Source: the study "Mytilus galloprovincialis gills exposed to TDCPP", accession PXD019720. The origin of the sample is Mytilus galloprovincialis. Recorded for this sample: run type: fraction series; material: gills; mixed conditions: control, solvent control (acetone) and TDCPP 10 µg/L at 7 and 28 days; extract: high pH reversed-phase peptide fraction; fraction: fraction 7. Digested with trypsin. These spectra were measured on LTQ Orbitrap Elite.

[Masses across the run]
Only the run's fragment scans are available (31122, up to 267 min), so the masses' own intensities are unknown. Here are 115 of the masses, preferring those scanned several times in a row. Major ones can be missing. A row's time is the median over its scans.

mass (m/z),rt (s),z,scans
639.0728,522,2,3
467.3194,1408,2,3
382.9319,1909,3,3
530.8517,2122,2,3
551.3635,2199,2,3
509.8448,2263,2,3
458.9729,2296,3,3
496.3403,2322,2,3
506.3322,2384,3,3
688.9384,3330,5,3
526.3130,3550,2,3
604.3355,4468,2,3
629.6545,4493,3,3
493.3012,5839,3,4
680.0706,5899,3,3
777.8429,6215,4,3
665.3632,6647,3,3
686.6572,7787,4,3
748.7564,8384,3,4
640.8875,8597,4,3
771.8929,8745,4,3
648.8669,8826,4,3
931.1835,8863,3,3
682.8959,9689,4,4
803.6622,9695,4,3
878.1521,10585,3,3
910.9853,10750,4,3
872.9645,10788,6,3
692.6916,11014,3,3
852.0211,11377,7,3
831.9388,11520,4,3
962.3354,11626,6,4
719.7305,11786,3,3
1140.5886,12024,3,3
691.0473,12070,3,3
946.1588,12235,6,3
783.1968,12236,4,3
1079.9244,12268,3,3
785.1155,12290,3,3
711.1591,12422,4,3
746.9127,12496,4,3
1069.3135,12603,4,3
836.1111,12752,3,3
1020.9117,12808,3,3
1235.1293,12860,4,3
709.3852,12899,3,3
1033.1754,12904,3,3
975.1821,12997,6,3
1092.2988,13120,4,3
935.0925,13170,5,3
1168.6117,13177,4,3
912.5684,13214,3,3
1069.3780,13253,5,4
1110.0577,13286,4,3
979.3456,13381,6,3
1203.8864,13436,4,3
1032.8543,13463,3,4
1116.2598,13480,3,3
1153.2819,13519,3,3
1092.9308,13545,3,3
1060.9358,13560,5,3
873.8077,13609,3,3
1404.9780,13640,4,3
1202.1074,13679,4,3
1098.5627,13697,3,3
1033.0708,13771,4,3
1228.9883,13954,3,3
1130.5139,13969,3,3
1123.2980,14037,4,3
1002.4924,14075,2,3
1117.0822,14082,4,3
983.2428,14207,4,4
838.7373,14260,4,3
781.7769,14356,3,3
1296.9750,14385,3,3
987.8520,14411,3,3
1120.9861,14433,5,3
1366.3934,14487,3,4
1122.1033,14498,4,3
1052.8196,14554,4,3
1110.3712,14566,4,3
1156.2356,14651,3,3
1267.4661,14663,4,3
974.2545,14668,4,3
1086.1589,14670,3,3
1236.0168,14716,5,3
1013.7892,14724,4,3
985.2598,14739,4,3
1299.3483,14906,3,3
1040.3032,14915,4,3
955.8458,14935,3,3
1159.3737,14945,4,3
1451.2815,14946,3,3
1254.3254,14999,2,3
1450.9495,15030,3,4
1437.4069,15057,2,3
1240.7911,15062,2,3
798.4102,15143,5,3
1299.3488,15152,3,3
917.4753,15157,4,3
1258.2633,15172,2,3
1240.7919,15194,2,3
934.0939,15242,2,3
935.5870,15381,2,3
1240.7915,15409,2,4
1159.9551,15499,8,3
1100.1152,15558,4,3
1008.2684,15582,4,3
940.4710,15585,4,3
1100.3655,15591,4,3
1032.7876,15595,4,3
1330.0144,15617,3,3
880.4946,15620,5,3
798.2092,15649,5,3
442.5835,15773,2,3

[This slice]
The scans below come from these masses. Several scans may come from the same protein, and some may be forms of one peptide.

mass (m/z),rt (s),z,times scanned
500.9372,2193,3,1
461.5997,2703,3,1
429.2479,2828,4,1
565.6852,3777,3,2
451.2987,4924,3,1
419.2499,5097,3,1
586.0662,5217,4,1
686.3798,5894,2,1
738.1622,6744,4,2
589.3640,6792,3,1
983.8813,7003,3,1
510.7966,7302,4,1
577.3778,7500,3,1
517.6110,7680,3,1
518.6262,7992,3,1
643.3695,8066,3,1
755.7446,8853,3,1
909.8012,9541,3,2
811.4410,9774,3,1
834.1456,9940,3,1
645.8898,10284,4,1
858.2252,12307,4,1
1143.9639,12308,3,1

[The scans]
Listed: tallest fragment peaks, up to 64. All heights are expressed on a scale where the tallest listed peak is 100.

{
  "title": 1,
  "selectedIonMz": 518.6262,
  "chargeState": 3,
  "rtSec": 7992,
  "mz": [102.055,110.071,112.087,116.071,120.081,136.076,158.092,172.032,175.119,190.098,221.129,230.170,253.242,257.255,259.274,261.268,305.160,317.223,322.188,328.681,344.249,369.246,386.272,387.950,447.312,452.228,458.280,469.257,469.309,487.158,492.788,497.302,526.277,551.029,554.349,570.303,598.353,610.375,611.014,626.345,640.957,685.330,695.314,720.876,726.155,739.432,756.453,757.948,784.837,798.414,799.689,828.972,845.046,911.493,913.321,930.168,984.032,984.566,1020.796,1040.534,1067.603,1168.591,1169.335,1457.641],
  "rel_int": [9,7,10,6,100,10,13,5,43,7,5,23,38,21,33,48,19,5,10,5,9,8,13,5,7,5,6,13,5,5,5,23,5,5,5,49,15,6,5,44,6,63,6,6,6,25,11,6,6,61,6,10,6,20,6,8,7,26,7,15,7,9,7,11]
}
Assignments:
  175.119 y1
  322.188 y2
  469.257 y3
  570.303 y4
  685.330 y5
  798.414 y6
  911.493 y7
  1040.534 y8
  1168.591 y9
  386.272 b1
  756.453 b4
  984.566 b6
  492.788 b6++
  158.092 y1-NH3
  305.160 y2-NH3
  452.228 y3-NH3
  497.302 b2-NH3
  626.345 b3-NH3
  739.432 b4-NH3
  1067.603 b7-H2O
  102.055 immonium E
  112.087 immonium R-NH3
  120.081 immonium F
  230.170 whole tag
Peptide: [+229.1629]-RQELLDTFFR (prob. 0.99)

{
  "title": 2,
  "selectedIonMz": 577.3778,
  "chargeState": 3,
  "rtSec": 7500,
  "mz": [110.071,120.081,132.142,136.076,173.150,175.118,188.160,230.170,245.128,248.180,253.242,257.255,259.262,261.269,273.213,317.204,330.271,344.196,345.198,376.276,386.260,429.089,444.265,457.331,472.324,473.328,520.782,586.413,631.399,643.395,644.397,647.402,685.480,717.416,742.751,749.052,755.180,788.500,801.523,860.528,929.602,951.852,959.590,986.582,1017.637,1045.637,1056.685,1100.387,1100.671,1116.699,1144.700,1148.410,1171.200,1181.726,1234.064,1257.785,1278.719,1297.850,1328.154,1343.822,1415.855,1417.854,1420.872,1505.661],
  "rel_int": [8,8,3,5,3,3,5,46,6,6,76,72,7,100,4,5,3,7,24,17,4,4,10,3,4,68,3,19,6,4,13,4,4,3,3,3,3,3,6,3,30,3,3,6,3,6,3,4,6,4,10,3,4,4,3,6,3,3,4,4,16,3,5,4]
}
Assignments:
  376.276 y1
  473.328 y2
  586.413 y3
  685.480 y4
  929.602 y6
  345.198 b1
  444.265 b2
  801.523 b3
  1045.637 b5
  317.204 a1
  344.196 int(PFV)
  120.081 immonium F
  230.170 whole tag
Peptide: [+229.1629]-DVK[+229.1629]PFVLPK[+229.1629] (prob. 0.99)

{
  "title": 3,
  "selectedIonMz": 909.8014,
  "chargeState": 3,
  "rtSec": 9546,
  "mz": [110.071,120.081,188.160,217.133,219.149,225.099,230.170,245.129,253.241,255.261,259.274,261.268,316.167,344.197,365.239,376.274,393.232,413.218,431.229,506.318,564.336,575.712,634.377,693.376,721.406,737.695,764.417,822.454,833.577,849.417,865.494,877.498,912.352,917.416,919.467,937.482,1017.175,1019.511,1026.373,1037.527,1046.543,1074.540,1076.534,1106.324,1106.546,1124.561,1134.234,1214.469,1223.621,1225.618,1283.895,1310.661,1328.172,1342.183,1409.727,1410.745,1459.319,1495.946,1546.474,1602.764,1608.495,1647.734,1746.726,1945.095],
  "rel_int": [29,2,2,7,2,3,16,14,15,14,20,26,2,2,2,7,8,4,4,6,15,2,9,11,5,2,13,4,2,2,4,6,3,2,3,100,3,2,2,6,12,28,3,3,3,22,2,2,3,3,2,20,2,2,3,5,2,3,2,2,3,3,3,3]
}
Assignments:
  376.274 y1
  564.336 y3
  693.376 y4
  764.417 y5
  877.498 y6
  1037.527 y7
  1124.561 y8
  1223.621 y9
  1310.661 y10
  1409.727 y11
  393.232 b1
  506.318 b2
  634.377 b3
  721.406 b4
  822.454 b5
  937.482 b6
  1074.540 b7
  1019.511 y7-H2O
  1106.546 y8-H2O
  919.467 b6-H2O
  365.239 a1
  1046.543 a7
  217.133 int(PF-CO)
  245.129 int(PF)
  344.197 int(PFV)
  431.229 int(PFVS)
  110.071 immonium H
  120.081 immonium F
  230.170 whole tag
Peptide: [+229.1629]-YLQSTDHPFVSVSC[+57.0215]LAEGMK[+229.1629] (prob. 0.99)

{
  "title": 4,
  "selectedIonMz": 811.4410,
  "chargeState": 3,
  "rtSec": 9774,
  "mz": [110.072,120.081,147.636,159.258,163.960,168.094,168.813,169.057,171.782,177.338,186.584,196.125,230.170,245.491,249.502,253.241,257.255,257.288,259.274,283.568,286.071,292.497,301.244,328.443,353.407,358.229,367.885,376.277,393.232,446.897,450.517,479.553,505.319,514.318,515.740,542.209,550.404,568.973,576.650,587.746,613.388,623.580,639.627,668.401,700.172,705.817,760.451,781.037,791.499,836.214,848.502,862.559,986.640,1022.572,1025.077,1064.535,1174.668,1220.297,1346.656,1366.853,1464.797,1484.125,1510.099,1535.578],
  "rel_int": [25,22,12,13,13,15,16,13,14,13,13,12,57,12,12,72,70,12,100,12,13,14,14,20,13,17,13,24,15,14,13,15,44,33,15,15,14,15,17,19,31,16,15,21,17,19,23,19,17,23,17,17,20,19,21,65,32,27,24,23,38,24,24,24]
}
Assignments:
  376.277 y1
  505.319 y2
  1174.668 y8
  358.229 b1
  514.318 b3
  613.388 b4
  760.451 b5
  1064.535 b8
  120.081 immonium F
  230.170 whole tag
Peptide: [+229.1629]-QVGVFSC[+57.0215]GPPPMTLQVEK[+229.1629] (prob. 0.90)

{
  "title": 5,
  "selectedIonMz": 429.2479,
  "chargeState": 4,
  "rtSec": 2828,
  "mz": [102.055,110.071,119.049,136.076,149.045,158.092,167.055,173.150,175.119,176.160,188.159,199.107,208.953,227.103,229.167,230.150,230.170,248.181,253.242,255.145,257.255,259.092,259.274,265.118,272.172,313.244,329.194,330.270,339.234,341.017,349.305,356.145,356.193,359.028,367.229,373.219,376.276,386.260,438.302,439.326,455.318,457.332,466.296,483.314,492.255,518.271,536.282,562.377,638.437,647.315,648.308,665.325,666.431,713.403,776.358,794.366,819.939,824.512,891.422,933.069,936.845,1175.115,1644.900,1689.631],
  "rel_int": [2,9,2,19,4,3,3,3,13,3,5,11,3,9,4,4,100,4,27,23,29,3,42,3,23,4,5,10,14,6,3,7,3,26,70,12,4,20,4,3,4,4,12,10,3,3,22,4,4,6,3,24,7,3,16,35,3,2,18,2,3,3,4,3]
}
Assignments:
  175.119 y1
  272.172 y2
  373.219 y3
  536.282 y4
  665.325 y5
  794.366 y6
  891.422 y7
  367.229 b1
  466.296 b2
  158.092 y1-NH3
  255.145 y2-NH3
  356.193 y3-NH3
  518.271 y4-H2O
  647.315 y5-H2O
  776.358 y6-H2O
  339.234 a1
  438.302 a2
  199.107 int(TP)
  227.103 int(PE)
  259.092 int(EE)
  265.118 int(YT)
  356.145 int(PEE)
  455.318 int(K[+229.1629]P)
  457.332 int(VK[+229.1629])
  713.403 int(K[+229.1629]PEE)
  102.055 immonium E
  110.071 immonium H
  136.076 immonium Y
  230.170 whole tag
Peptide: [+229.1629]-HVK[+229.1629]PEEYTPR (prob. 0.99)

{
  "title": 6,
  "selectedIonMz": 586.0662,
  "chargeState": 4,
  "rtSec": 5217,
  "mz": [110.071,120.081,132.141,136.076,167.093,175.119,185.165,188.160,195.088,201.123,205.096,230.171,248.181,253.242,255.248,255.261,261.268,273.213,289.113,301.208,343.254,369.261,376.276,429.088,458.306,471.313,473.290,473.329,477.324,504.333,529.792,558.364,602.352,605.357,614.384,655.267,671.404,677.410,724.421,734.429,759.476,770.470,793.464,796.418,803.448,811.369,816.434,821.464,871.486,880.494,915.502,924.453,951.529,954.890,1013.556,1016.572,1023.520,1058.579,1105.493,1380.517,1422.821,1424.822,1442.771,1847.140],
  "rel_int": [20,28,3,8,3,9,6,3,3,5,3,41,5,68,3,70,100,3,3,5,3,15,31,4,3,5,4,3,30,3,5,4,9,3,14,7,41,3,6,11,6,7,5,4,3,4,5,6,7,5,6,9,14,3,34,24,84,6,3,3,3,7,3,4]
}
Assignments:
  376.276 y1
  477.324 y2
  614.384 y3
  671.404 y4
  770.470 y5
  1058.579 y9
  529.792 y9++
  369.261 b3
  677.410 b7
  734.429 b8
  821.464 b9
  1023.520 b11
  803.448 b9-H2O
  924.453 b20-NH3++
  185.165 a2
  793.464 a9
  289.113 int(GGSS)
  110.071 immonium H
  120.081 immonium F
  230.171 whole tag
Peptide: VLRPPGGGSSDIFGSGSVGHTK[+229.1629] (prob. 0.99)

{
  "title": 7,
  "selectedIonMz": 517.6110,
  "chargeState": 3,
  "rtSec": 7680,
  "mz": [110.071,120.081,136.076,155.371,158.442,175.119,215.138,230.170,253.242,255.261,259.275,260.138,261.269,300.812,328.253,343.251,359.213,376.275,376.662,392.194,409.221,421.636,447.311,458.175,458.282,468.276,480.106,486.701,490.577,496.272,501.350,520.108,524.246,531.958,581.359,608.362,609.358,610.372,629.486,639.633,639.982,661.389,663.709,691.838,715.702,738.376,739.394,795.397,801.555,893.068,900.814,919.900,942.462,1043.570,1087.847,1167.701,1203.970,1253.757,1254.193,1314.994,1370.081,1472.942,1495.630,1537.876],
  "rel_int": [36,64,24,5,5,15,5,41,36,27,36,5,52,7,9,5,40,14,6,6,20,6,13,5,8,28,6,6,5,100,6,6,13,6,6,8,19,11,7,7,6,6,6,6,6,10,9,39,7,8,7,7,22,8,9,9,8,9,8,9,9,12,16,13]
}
Assignments:
  175.119 y1
  409.221 y3
  524.246 y4
  738.376 y6
  795.397 y7
  942.462 y8
  359.213 b1
  496.272 b2
  609.358 b3
  392.194 y3-NH3
  468.276 a2
  581.359 a3
  215.138 int(TL)
  110.071 immonium H
  120.081 immonium F
  230.170 whole tag
Peptide: [+229.1629]-EHLFGTLDFSR (prob. 0.99)

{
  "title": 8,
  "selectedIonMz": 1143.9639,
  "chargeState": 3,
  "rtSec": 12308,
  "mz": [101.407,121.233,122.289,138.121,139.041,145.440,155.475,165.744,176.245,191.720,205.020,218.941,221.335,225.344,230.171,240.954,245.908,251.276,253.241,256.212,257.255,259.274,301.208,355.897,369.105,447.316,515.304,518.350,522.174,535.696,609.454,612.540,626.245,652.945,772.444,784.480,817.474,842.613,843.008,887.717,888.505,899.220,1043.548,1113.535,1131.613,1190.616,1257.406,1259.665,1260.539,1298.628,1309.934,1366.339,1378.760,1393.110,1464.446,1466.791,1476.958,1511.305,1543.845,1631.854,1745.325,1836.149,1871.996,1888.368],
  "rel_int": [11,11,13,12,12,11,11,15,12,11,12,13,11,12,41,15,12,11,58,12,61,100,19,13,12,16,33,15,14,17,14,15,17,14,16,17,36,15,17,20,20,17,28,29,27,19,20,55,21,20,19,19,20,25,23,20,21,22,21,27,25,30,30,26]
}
Assignments:
  447.316 y2
  518.350 y3
  817.474 y7
  888.505 y8
  1131.613 y10
  1259.665 y12
  1631.854 y15
  301.208 b1
  515.304 b3
  784.480 b6
  1043.548 b9
  230.171 whole tag
Peptide: [+229.1629]-AVDGIVGSDK[+229.1629]IDAVLC[+57.0215]VAGGWAGGNAAAK[+229.1629] (prob. 0.90)

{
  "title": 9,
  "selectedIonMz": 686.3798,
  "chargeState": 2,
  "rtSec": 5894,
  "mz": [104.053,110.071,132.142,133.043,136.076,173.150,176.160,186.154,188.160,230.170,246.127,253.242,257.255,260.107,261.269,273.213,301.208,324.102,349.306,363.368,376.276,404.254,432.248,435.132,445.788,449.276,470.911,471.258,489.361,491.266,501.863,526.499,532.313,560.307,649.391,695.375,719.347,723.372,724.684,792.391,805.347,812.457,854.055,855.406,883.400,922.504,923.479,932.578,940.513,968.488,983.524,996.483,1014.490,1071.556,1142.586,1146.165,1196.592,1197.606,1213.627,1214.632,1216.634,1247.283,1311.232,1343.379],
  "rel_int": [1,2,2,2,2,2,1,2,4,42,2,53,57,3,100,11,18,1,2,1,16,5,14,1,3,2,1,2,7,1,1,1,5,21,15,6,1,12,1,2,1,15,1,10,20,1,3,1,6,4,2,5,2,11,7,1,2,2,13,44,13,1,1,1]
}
Assignments:
  376.276 y1
  489.361 y2
  649.391 y3
  812.457 y4
  940.513 y5
  1071.556 y6
  301.208 b1
  432.248 b2
  560.307 b3
  723.372 b4
  883.400 b5
  996.483 b6
  923.479 y5-NH3
  273.213 a1
  404.254 a2
  532.313 a3
  695.375 a4
  855.406 a5
  968.488 a6
  104.053 immonium M
  133.043 immonium C(cam)
  136.076 immonium Y
  230.170 whole tag
Peptide: [+229.1629]-AMQYC[+57.0215]IK[+229.1629] (prob. 0.99)

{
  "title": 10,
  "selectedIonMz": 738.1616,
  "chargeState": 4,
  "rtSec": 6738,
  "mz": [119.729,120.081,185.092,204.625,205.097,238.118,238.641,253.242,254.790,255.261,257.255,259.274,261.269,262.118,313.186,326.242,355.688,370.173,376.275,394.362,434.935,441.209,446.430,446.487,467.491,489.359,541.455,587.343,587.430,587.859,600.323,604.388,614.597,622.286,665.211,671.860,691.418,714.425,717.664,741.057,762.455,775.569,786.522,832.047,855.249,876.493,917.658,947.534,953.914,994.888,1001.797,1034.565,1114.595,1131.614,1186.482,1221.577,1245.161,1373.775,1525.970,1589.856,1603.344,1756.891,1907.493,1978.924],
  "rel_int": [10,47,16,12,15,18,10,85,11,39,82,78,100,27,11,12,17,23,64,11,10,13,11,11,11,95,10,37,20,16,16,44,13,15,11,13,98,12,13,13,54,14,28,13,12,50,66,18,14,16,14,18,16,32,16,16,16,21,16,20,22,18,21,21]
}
Assignments:
  376.275 y1
  489.359 y2
  604.388 y3
  691.418 y4
  762.455 y5
  876.493 y6
  947.534 y7
  1034.565 y8
  1131.614 y9
  587.430 b1
  786.522 b3
  1373.775 b9
  1114.595 y9-NH3
  262.118 int(FGG)
  370.173 int(PSAN)
  441.209 int(PSANA)
  120.081 immonium F
Peptide: [+229.1629]-K[+229.1629]AQPSSQSTIFGGAPSANASDLK[+229.1629] (prob. 0.99)

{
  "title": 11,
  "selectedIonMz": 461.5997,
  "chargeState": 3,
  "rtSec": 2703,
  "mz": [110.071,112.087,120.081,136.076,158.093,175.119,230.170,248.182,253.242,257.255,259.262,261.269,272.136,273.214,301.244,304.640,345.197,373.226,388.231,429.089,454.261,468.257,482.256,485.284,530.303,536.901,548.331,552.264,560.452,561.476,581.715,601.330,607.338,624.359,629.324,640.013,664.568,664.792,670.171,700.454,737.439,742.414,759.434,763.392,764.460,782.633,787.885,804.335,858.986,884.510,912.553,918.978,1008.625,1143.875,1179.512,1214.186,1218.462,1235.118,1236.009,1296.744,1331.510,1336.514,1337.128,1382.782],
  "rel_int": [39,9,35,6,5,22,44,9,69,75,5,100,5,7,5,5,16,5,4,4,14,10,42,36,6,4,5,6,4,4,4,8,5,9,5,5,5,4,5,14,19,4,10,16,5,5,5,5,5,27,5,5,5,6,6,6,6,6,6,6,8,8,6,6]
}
Assignments:
  175.119 y1
  388.231 y3
  485.284 y4
  345.197 b1
  482.256 b2
  629.324 b3
  742.414 b4
  158.093 y1-NH3
  272.136 y2-NH3
  468.257 y4-NH3
  624.359 y5-NH3
  737.439 y6-NH3
  884.510 y7-NH3
  454.261 a2
  601.330 a3
  1382.782 parent
  110.071 immonium H
  112.087 immonium R-NH3
  120.081 immonium F
  230.170 whole tag
Peptide: [+229.1629]-DHFLRPVNR (prob. 0.99)

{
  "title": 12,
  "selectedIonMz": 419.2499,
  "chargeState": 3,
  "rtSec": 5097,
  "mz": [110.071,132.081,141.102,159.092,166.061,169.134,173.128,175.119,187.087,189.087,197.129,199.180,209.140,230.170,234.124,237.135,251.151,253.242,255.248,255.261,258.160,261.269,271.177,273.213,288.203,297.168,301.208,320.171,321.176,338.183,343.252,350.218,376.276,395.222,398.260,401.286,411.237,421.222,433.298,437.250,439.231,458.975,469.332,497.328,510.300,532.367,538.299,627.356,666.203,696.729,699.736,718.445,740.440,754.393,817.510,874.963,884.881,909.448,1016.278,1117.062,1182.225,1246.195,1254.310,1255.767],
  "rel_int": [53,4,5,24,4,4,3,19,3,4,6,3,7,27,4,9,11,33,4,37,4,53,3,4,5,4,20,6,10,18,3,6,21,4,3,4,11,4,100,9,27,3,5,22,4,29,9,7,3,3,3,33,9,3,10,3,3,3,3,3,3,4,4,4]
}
Assignments:
  376.276 y1
  433.298 y2
  532.367 y3
  718.445 y4
  817.510 y5
  189.087 b2
  439.231 b4
  538.299 b5
  421.222 b4-H2O
  411.237 a4
  510.300 a5
  209.140 int(HV-CO)
  237.135 int(HV)
  251.151 int(LH)
  320.171 int(SLH-H2O)
  338.183 int(SLH)
  350.218 int(LHV)
  437.250 int(SLHV)
  110.071 immonium H
  159.092 immonium W
  230.170 whole tag
Peptide: TSLHVWVGK[+229.1629] (prob. 0.99)

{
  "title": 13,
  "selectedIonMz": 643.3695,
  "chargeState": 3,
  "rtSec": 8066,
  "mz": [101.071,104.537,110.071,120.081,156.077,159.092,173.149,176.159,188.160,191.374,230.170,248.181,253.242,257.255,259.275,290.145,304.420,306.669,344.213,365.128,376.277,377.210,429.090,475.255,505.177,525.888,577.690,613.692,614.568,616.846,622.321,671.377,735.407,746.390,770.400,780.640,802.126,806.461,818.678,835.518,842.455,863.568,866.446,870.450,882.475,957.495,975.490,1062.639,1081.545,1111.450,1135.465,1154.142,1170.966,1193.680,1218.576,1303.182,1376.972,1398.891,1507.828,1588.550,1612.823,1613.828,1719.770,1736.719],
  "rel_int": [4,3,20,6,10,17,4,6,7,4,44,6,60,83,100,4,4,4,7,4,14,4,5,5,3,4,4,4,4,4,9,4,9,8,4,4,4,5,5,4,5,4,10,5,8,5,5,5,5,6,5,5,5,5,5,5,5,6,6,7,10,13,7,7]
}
Assignments:
  376.277 y1
  344.213 b1
  475.255 b2
  622.321 b3
  735.407 b4
  866.446 b5
  120.081 immonium F
  230.170 whole tag
Peptide: [+229.1629]-NMFLMVDK[+229.1629]DK[+229.1629] (prob. 0.90)

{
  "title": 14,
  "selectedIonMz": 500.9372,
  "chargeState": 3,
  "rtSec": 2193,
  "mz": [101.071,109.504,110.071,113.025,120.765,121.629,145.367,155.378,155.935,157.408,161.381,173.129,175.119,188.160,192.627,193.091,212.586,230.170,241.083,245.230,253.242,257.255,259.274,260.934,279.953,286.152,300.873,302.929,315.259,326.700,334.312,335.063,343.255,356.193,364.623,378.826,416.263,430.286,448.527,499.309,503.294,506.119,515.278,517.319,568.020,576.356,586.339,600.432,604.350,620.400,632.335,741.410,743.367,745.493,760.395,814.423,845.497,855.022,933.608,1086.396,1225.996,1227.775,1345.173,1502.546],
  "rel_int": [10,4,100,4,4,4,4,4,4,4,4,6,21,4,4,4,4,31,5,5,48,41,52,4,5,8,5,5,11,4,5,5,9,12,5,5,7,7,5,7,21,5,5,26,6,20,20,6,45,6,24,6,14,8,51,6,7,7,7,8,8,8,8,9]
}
Assignments:
  175.119 y1
  416.263 y3
  503.294 y4
  632.335 y5
  760.395 y6
  343.255 b1
  430.286 b2
  517.319 b3
  604.350 b4
  741.410 b5
  286.152 y2-NH3
  743.367 y6-NH3
  499.309 b3-H2O
  586.339 b4-H2O
  315.259 a1
  576.356 a4
  101.071 immonium Q
  110.071 immonium H
  230.170 whole tag
Peptide: [+229.1629]-LSSSHQESIQR (prob. 0.99)

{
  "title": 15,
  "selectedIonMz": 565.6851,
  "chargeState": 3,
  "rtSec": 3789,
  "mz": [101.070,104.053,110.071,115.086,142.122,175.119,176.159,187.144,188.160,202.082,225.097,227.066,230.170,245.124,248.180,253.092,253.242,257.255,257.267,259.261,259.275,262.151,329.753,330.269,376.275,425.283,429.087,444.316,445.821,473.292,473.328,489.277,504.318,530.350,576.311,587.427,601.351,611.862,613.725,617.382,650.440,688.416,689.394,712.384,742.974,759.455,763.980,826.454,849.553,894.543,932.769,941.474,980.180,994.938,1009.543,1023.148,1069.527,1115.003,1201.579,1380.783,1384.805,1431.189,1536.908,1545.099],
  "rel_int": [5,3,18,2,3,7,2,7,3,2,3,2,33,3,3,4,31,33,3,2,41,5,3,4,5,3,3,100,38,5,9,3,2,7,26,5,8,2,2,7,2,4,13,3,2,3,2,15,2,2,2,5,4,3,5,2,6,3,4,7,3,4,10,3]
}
Assignments:
  376.275 y1
  473.328 y2
  530.350 y3
  617.382 y4
  688.416 y5
  759.455 y6
  1009.543 y8
  587.427 b1
  849.553 b3
  425.283 b3++
  504.318 b5++
  611.862 b8++
  230.170 whole tag
Peptide: [+229.1629]-K[+229.1629]VYSAASGPK[+229.1629] (prob. 0.90)

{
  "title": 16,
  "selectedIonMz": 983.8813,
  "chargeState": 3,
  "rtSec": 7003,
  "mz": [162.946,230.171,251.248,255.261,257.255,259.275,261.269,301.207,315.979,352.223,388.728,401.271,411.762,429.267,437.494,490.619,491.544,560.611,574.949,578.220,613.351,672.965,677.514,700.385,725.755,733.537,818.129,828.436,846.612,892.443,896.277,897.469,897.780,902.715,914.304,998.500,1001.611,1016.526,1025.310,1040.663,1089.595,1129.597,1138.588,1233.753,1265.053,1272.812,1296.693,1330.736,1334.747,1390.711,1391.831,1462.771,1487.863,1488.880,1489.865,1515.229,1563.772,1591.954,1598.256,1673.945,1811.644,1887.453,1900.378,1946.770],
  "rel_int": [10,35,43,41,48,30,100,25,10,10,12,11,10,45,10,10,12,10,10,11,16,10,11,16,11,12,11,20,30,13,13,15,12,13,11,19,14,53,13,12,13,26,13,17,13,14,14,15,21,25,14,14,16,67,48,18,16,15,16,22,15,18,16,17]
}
Assignments:
  733.537 y2
  846.612 y3
  1233.753 y7
  1391.831 y9
  1488.880 y10
  1673.945 y13
  301.207 b1
  429.267 b2
  613.351 b4
  700.385 b5
  828.436 b6
  1016.526 b8
  1129.597 b9
  1390.711 b12
  897.469 b7-H2O
  998.500 b8-H2O
  401.271 a2
  230.171 whole tag
Peptide: [+229.1629]-AQPSSQSTIFGGAPSANASDLK[+229.1629]K[+229.1629] (prob. 0.99)

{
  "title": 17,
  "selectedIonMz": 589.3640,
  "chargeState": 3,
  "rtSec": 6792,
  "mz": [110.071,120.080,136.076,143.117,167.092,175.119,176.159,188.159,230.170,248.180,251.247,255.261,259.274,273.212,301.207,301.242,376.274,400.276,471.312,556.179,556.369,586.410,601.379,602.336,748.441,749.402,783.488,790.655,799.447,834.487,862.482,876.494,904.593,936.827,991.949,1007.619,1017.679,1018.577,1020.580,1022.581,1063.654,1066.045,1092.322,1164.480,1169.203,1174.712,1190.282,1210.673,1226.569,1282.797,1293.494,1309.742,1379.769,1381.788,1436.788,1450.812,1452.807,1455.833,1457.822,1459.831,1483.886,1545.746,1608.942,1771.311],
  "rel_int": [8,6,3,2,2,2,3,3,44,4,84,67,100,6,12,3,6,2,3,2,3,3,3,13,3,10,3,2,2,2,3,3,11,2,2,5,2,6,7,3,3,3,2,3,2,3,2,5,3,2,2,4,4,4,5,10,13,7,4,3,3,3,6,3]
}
Assignments:
  376.274 y1
  904.593 y4
  1017.679 y5
  301.207 b1
  400.276 b2
  602.336 b4
  749.402 b5
  862.482 b6
  273.212 a1
  834.487 a6
  120.080 immonium F
  230.170 whole tag
Peptide: [+229.1629]-AVSDFLGNK[+229.1629]K[+229.1629] (prob. 0.90)

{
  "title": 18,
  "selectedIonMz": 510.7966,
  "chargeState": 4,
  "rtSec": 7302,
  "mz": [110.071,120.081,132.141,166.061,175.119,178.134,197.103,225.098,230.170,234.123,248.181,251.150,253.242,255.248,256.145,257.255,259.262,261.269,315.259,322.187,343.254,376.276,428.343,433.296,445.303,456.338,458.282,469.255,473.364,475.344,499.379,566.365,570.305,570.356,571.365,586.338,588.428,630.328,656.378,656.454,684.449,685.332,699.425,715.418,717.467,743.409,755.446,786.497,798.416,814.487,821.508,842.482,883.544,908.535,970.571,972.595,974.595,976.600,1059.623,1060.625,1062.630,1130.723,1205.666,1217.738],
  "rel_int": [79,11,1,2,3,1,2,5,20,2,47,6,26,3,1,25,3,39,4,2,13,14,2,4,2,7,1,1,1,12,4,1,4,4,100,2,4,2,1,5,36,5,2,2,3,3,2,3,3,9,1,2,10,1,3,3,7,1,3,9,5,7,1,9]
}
Compared with scan 1, the neutral mass is about 486.30 Da heavier. The peaks in common include that scan's y1, y2, y3, y4, y5 and y6.
Assignments:
  175.119 y1
  322.187 y2
  469.255 y3
  570.305 y4
  685.332 y5
  798.416 y6
  120.081 immonium F
  230.170 whole tag
Peptide: [+229.1629]-EK[+229.1629]RQELLDTFFR (prob. 0.90)

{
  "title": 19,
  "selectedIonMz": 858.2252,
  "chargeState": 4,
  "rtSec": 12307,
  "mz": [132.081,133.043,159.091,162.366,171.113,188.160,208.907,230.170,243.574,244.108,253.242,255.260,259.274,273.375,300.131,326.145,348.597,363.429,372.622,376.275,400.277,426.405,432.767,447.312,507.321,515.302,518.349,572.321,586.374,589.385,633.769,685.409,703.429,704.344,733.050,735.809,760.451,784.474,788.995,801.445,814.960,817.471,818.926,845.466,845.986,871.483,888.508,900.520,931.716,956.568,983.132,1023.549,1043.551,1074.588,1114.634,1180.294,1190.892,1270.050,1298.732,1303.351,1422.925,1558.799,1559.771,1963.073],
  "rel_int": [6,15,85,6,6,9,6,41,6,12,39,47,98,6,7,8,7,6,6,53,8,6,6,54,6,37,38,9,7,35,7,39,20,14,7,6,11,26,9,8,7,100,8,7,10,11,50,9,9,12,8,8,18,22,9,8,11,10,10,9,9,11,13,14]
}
The same neutral mass as scan 8, at another charge and at about the same time. Recurring here: that scan's b3, b6, b9, y2, y3, y7 and y8.
Assignments:
  376.275 y1
  447.312 y2
  518.349 y3
  589.385 y4
  703.429 y5
  760.451 y6
  817.471 y7
  888.508 y8
  1074.588 y9
  400.277 b2
  515.302 b3
  572.321 b4
  685.409 b5
  784.474 b6
  1043.551 b9
  814.960 b12++
  956.568 b15++
  871.483 y8-NH3
  171.113 int(GI)
  244.108 int(GW)
  300.131 int(AGGN)
  586.374 int(DK[+229.1629]I)
  133.043 immonium C(cam)
  159.091 immonium W
  230.170 whole tag
Peptide: [+229.1629]-AVDGIVGSDK[+229.1629]IDAVLC[+57.0215]VAGGWAGGNAAAK[+229.1629] (prob. 0.99)

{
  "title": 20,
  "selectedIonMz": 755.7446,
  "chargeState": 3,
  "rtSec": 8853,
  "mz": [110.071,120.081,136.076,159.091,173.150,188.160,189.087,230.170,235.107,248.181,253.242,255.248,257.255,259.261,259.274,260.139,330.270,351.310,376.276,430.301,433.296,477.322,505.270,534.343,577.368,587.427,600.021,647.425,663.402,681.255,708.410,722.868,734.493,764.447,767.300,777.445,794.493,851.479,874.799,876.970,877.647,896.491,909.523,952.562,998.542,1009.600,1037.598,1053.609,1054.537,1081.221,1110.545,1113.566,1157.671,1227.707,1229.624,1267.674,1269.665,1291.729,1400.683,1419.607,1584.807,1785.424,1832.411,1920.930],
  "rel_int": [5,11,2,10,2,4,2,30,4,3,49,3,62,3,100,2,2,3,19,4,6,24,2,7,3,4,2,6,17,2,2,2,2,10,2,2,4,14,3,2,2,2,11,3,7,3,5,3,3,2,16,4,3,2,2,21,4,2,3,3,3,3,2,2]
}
Assignments:
  376.276 y1
  477.322 y2
  663.402 y3
  764.447 y4
  851.479 y5
  998.542 y6
  1113.566 y7
  1400.683 y10
  587.427 b1
  734.493 b2
  952.562 b4
  1267.674 b7
  1584.807 b10-H2O
  120.081 immonium F
  159.091 immonium W
  230.170 whole tag
Peptide: [+229.1629]-K[+229.1629]FMSEADFSTWTK[+229.1629] (prob. 0.99)

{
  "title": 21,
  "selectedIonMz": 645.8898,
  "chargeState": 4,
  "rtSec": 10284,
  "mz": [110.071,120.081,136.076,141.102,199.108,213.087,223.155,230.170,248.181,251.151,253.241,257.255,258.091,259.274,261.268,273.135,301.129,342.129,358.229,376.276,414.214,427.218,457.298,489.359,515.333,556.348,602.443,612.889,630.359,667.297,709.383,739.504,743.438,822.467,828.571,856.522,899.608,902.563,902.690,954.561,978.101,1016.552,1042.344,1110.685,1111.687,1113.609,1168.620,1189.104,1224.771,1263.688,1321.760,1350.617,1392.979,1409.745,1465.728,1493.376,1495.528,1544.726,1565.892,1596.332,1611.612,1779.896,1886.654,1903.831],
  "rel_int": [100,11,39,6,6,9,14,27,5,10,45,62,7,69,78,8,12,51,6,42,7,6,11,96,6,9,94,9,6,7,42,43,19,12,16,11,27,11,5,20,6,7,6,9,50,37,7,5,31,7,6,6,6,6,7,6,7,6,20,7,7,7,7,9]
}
Assignments:
  376.276 y1
  489.359 y2
  602.443 y3
  739.504 y4
  902.563 y5
  630.359 y8++
  828.571 b4
  899.608 b5
  1111.687 b7
  556.348 b7++
  1224.771 b8
  612.889 b8++
  1565.892 b11
  213.087 int(PD)
  223.155 int(HL-CO)
  251.151 int(HL)
  273.135 int(YH-CO)
  301.129 int(YH)
  342.129 int(PED)
  414.214 int(LYH)
  667.297 int(PDLPED)
  110.071 immonium H
  136.076 immonium Y
  230.170 whole tag
Peptide: [+229.1629]-AK[+229.1629]GLAPDLPEDLYHLIK[+229.1629] (prob. 0.99)

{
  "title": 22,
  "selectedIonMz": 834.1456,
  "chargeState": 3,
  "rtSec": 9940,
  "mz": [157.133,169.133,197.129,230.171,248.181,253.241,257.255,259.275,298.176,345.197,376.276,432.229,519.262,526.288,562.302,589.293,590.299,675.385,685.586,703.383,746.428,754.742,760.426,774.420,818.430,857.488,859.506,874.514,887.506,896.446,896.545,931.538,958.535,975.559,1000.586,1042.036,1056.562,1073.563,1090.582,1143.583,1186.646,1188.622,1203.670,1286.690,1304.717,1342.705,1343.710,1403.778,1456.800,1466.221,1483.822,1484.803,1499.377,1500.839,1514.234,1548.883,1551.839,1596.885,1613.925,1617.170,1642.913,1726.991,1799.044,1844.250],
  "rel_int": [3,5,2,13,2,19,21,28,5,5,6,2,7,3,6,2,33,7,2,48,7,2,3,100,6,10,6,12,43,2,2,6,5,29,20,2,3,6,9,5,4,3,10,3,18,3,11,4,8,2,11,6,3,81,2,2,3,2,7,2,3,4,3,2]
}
Assignments:
  376.276 y1
  874.514 y5
  975.559 y6
  1090.582 y7
  1203.670 y8
  1304.717 y9
  1403.778 y10
  1500.839 y11
  1613.925 y12
  345.197 b1
  432.229 b2
  519.262 b3
  590.299 b4
  703.383 b5
  774.420 b6
  887.506 b7
  1000.586 b8
  760.426 y4-NH3
  857.488 y5-NH3
  958.535 y6-NH3
  1073.563 y7-NH3
  1186.646 y8-NH3
  1483.822 y11-NH3
  1596.885 y12-NH3
  562.302 a4
  675.385 a5
  746.428 a6
  859.506 a7
  169.133 int(PV-CO)
  197.129 int(PV)
  298.176 int(PVT)
  526.288 int(PVTLD)
  230.171 whole tag
Peptide: [+229.1629]-DSSALAILPVTLDTPMNRK[+229.1629] (prob. 0.99)

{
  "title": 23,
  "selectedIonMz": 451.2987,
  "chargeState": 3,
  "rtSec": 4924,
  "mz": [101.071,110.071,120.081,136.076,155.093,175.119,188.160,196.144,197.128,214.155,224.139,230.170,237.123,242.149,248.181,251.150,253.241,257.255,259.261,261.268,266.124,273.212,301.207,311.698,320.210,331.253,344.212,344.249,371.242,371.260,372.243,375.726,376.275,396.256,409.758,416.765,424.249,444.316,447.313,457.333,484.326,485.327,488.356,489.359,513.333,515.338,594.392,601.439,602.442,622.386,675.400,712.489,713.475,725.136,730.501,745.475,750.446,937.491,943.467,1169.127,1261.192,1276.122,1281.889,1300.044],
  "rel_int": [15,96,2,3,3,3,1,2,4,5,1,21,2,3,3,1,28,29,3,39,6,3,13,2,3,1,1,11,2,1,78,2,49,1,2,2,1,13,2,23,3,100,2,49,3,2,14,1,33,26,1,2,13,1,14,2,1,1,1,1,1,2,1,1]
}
Assignments:
  376.275 y1
  489.359 y2
  602.442 y3
  730.501 y4
  301.207 b1
  372.243 b2
  485.327 b3
  622.386 b4
  311.698 b4++
  750.446 b5
  375.726 b5++
  712.489 y4-H2O
  713.475 y4-NH3
  273.212 a1
  344.249 a2
  457.333 a3
  594.392 a4
  214.155 int(QL-CO)
  242.149 int(QL)
  251.150 int(IH)
  266.124 int(HQ)
  101.071 immonium Q
  110.071 immonium H
  230.170 whole tag
Peptide: [+229.1629]-AAIHQLIK[+229.1629] (prob. 0.99)

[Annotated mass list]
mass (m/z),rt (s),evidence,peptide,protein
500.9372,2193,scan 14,[+229.1629]-LSSSHQESIQR,Poly(U)-binding-splicing factor PUF60 (A0A8B6D4J5)
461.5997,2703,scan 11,[+229.1629]-DHFLRPVNR,NAD(P)H oxidase (H2O2-forming) (A0A8B6GX76)
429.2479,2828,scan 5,[+229.1629]-HVK[+229.1629]PEEYTPR,Actin-modulator (A0A8B6D0L8)
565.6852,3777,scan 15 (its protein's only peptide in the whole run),[+229.1629]-K[+229.1629]VYSAASGPK[+229.1629],ATP-dependent DNA helicase 2 subunit 2 (A0A8B6DPW3) (rests on one peptide)
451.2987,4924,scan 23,[+229.1629]-AAIHQLIK[+229.1629],Dihydropteridine reductase (A0A8B6E8V1)
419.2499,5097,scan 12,TSLHVWVGK[+229.1629],Actin-modulator (A0A8B6D0L8)
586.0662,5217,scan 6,VLRPPGGGSSDIFGSGSVGHTK[+229.1629],Microtubule-associated protein Jupiter (A0A8B6CE16)
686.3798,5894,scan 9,[+229.1629]-AMQYC[+57.0215]IK[+229.1629],Actin-modulator (A0A8B6D0L8)
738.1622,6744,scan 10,[+229.1629]-K[+229.1629]AQPSSQSTIFGGAPSANASDLK[+229.1629],Microtubule-associated protein Jupiter (A0A8B6CE16)
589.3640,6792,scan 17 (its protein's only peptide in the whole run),[+229.1629]-AVSDFLGNK[+229.1629]K[+229.1629],Uncharacterized protein (A0A8B6ER28) (rests on one peptide)
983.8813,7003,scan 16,[+229.1629]-AQPSSQSTIFGGAPSANASDLK[+229.1629]K[+229.1629],Microtubule-associated protein Jupiter (A0A8B6CE16)
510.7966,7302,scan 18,[+229.1629]-EK[+229.1629]RQELLDTFFR,NAD(P)H oxidase (H2O2-forming) (A0A8B6GX76)
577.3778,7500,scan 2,[+229.1629]-DVK[+229.1629]PFVLPK[+229.1629],Poly(U)-binding-splicing factor PUF60 (A0A8B6D4J5)
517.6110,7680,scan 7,[+229.1629]-EHLFGTLDFSR,NAD(P)H oxidase (H2O2-forming) (A0A8B6GX76)
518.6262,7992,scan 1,[+229.1629]-RQELLDTFFR,NAD(P)H oxidase (H2O2-forming) (A0A8B6GX76)
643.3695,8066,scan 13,[+229.1629]-NMFLMVDK[+229.1629]DK[+229.1629],NAD(P)H oxidase (H2O2-forming) (A0A8B6GX76)
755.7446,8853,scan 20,[+229.1629]-K[+229.1629]FMSEADFSTWTK[+229.1629],Dihydropteridine reductase (A0A8B6E8V1)
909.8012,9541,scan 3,[+229.1629]-YLQSTDHPFVSVSC[+57.0215]LAEGMK[+229.1629],Actin-modulator (A0A8B6D0L8)
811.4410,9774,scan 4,[+229.1629]-QVGVFSC[+57.0215]GPPPMTLQVEK[+229.1629],NAD(P)H oxidase (H2O2-forming) (A0A8B6GX76)
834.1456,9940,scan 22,[+229.1629]-DSSALAILPVTLDTPMNRK[+229.1629],Dihydropteridine reductase (A0A8B6E8V1)
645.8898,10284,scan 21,[+229.1629]-AK[+229.1629]GLAPDLPEDLYHLIK[+229.1629],Small ribosomal subunit protein uS15 (A0A8B6D7T2)
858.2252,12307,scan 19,[+229.1629]-AVDGIVGSDK[+229.1629]IDAVLC[+57.0215]VAGGWAGGNAAAK[+229.1629],Dihydropteridine reductase (A0A8B6E8V1)
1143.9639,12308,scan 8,[+229.1629]-AVDGIVGSDK[+229.1629]IDAVLC[+57.0215]VAGGWAGGNAAAK[+229.1629],Dihydropteridine reductase (A0A8B6E8V1)

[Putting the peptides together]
- Scans 1, 4, 7, 11, 13 and 18: 6 peptides of NAD(P)H oxidase (H2O2-forming) (MGAL_10B090349, A0A8B6GX76). These scans cover residues 223-231, 435-445, 811-822, 875-884 and 1533-1550 of its 1571 residues.
- Scans 2 and 14: 2 peptides of Poly(U)-binding-splicing factor PUF60 (MGAL_10B077365, A0A8B6D4J5). These scans cover residues 64-83 of its 107 residues.
- Scans 3, 5, 9 and 12: 4 peptides of Actin-modulator (MGAL_10B002664, A0A8B6D0L8). These scans cover residues 158-167, 220-226, 313-321 and 338-357 of its 367 residues.
- Scans 6, 10 and 16: 3 peptides of Microtubule-associated protein Jupiter (MGAL_10B036561, A0A8B6CE16). These scans cover residues 374-395 and 434-457 of its 609 residues.
- Scans 8, 19, 20, 22 and 23: 4 peptides of Dihydropteridine reductase (MGAL_10B048797, A0A8B6E8V1). These scans cover residues 64-92, 149-156 and 168-198 of its 237 residues.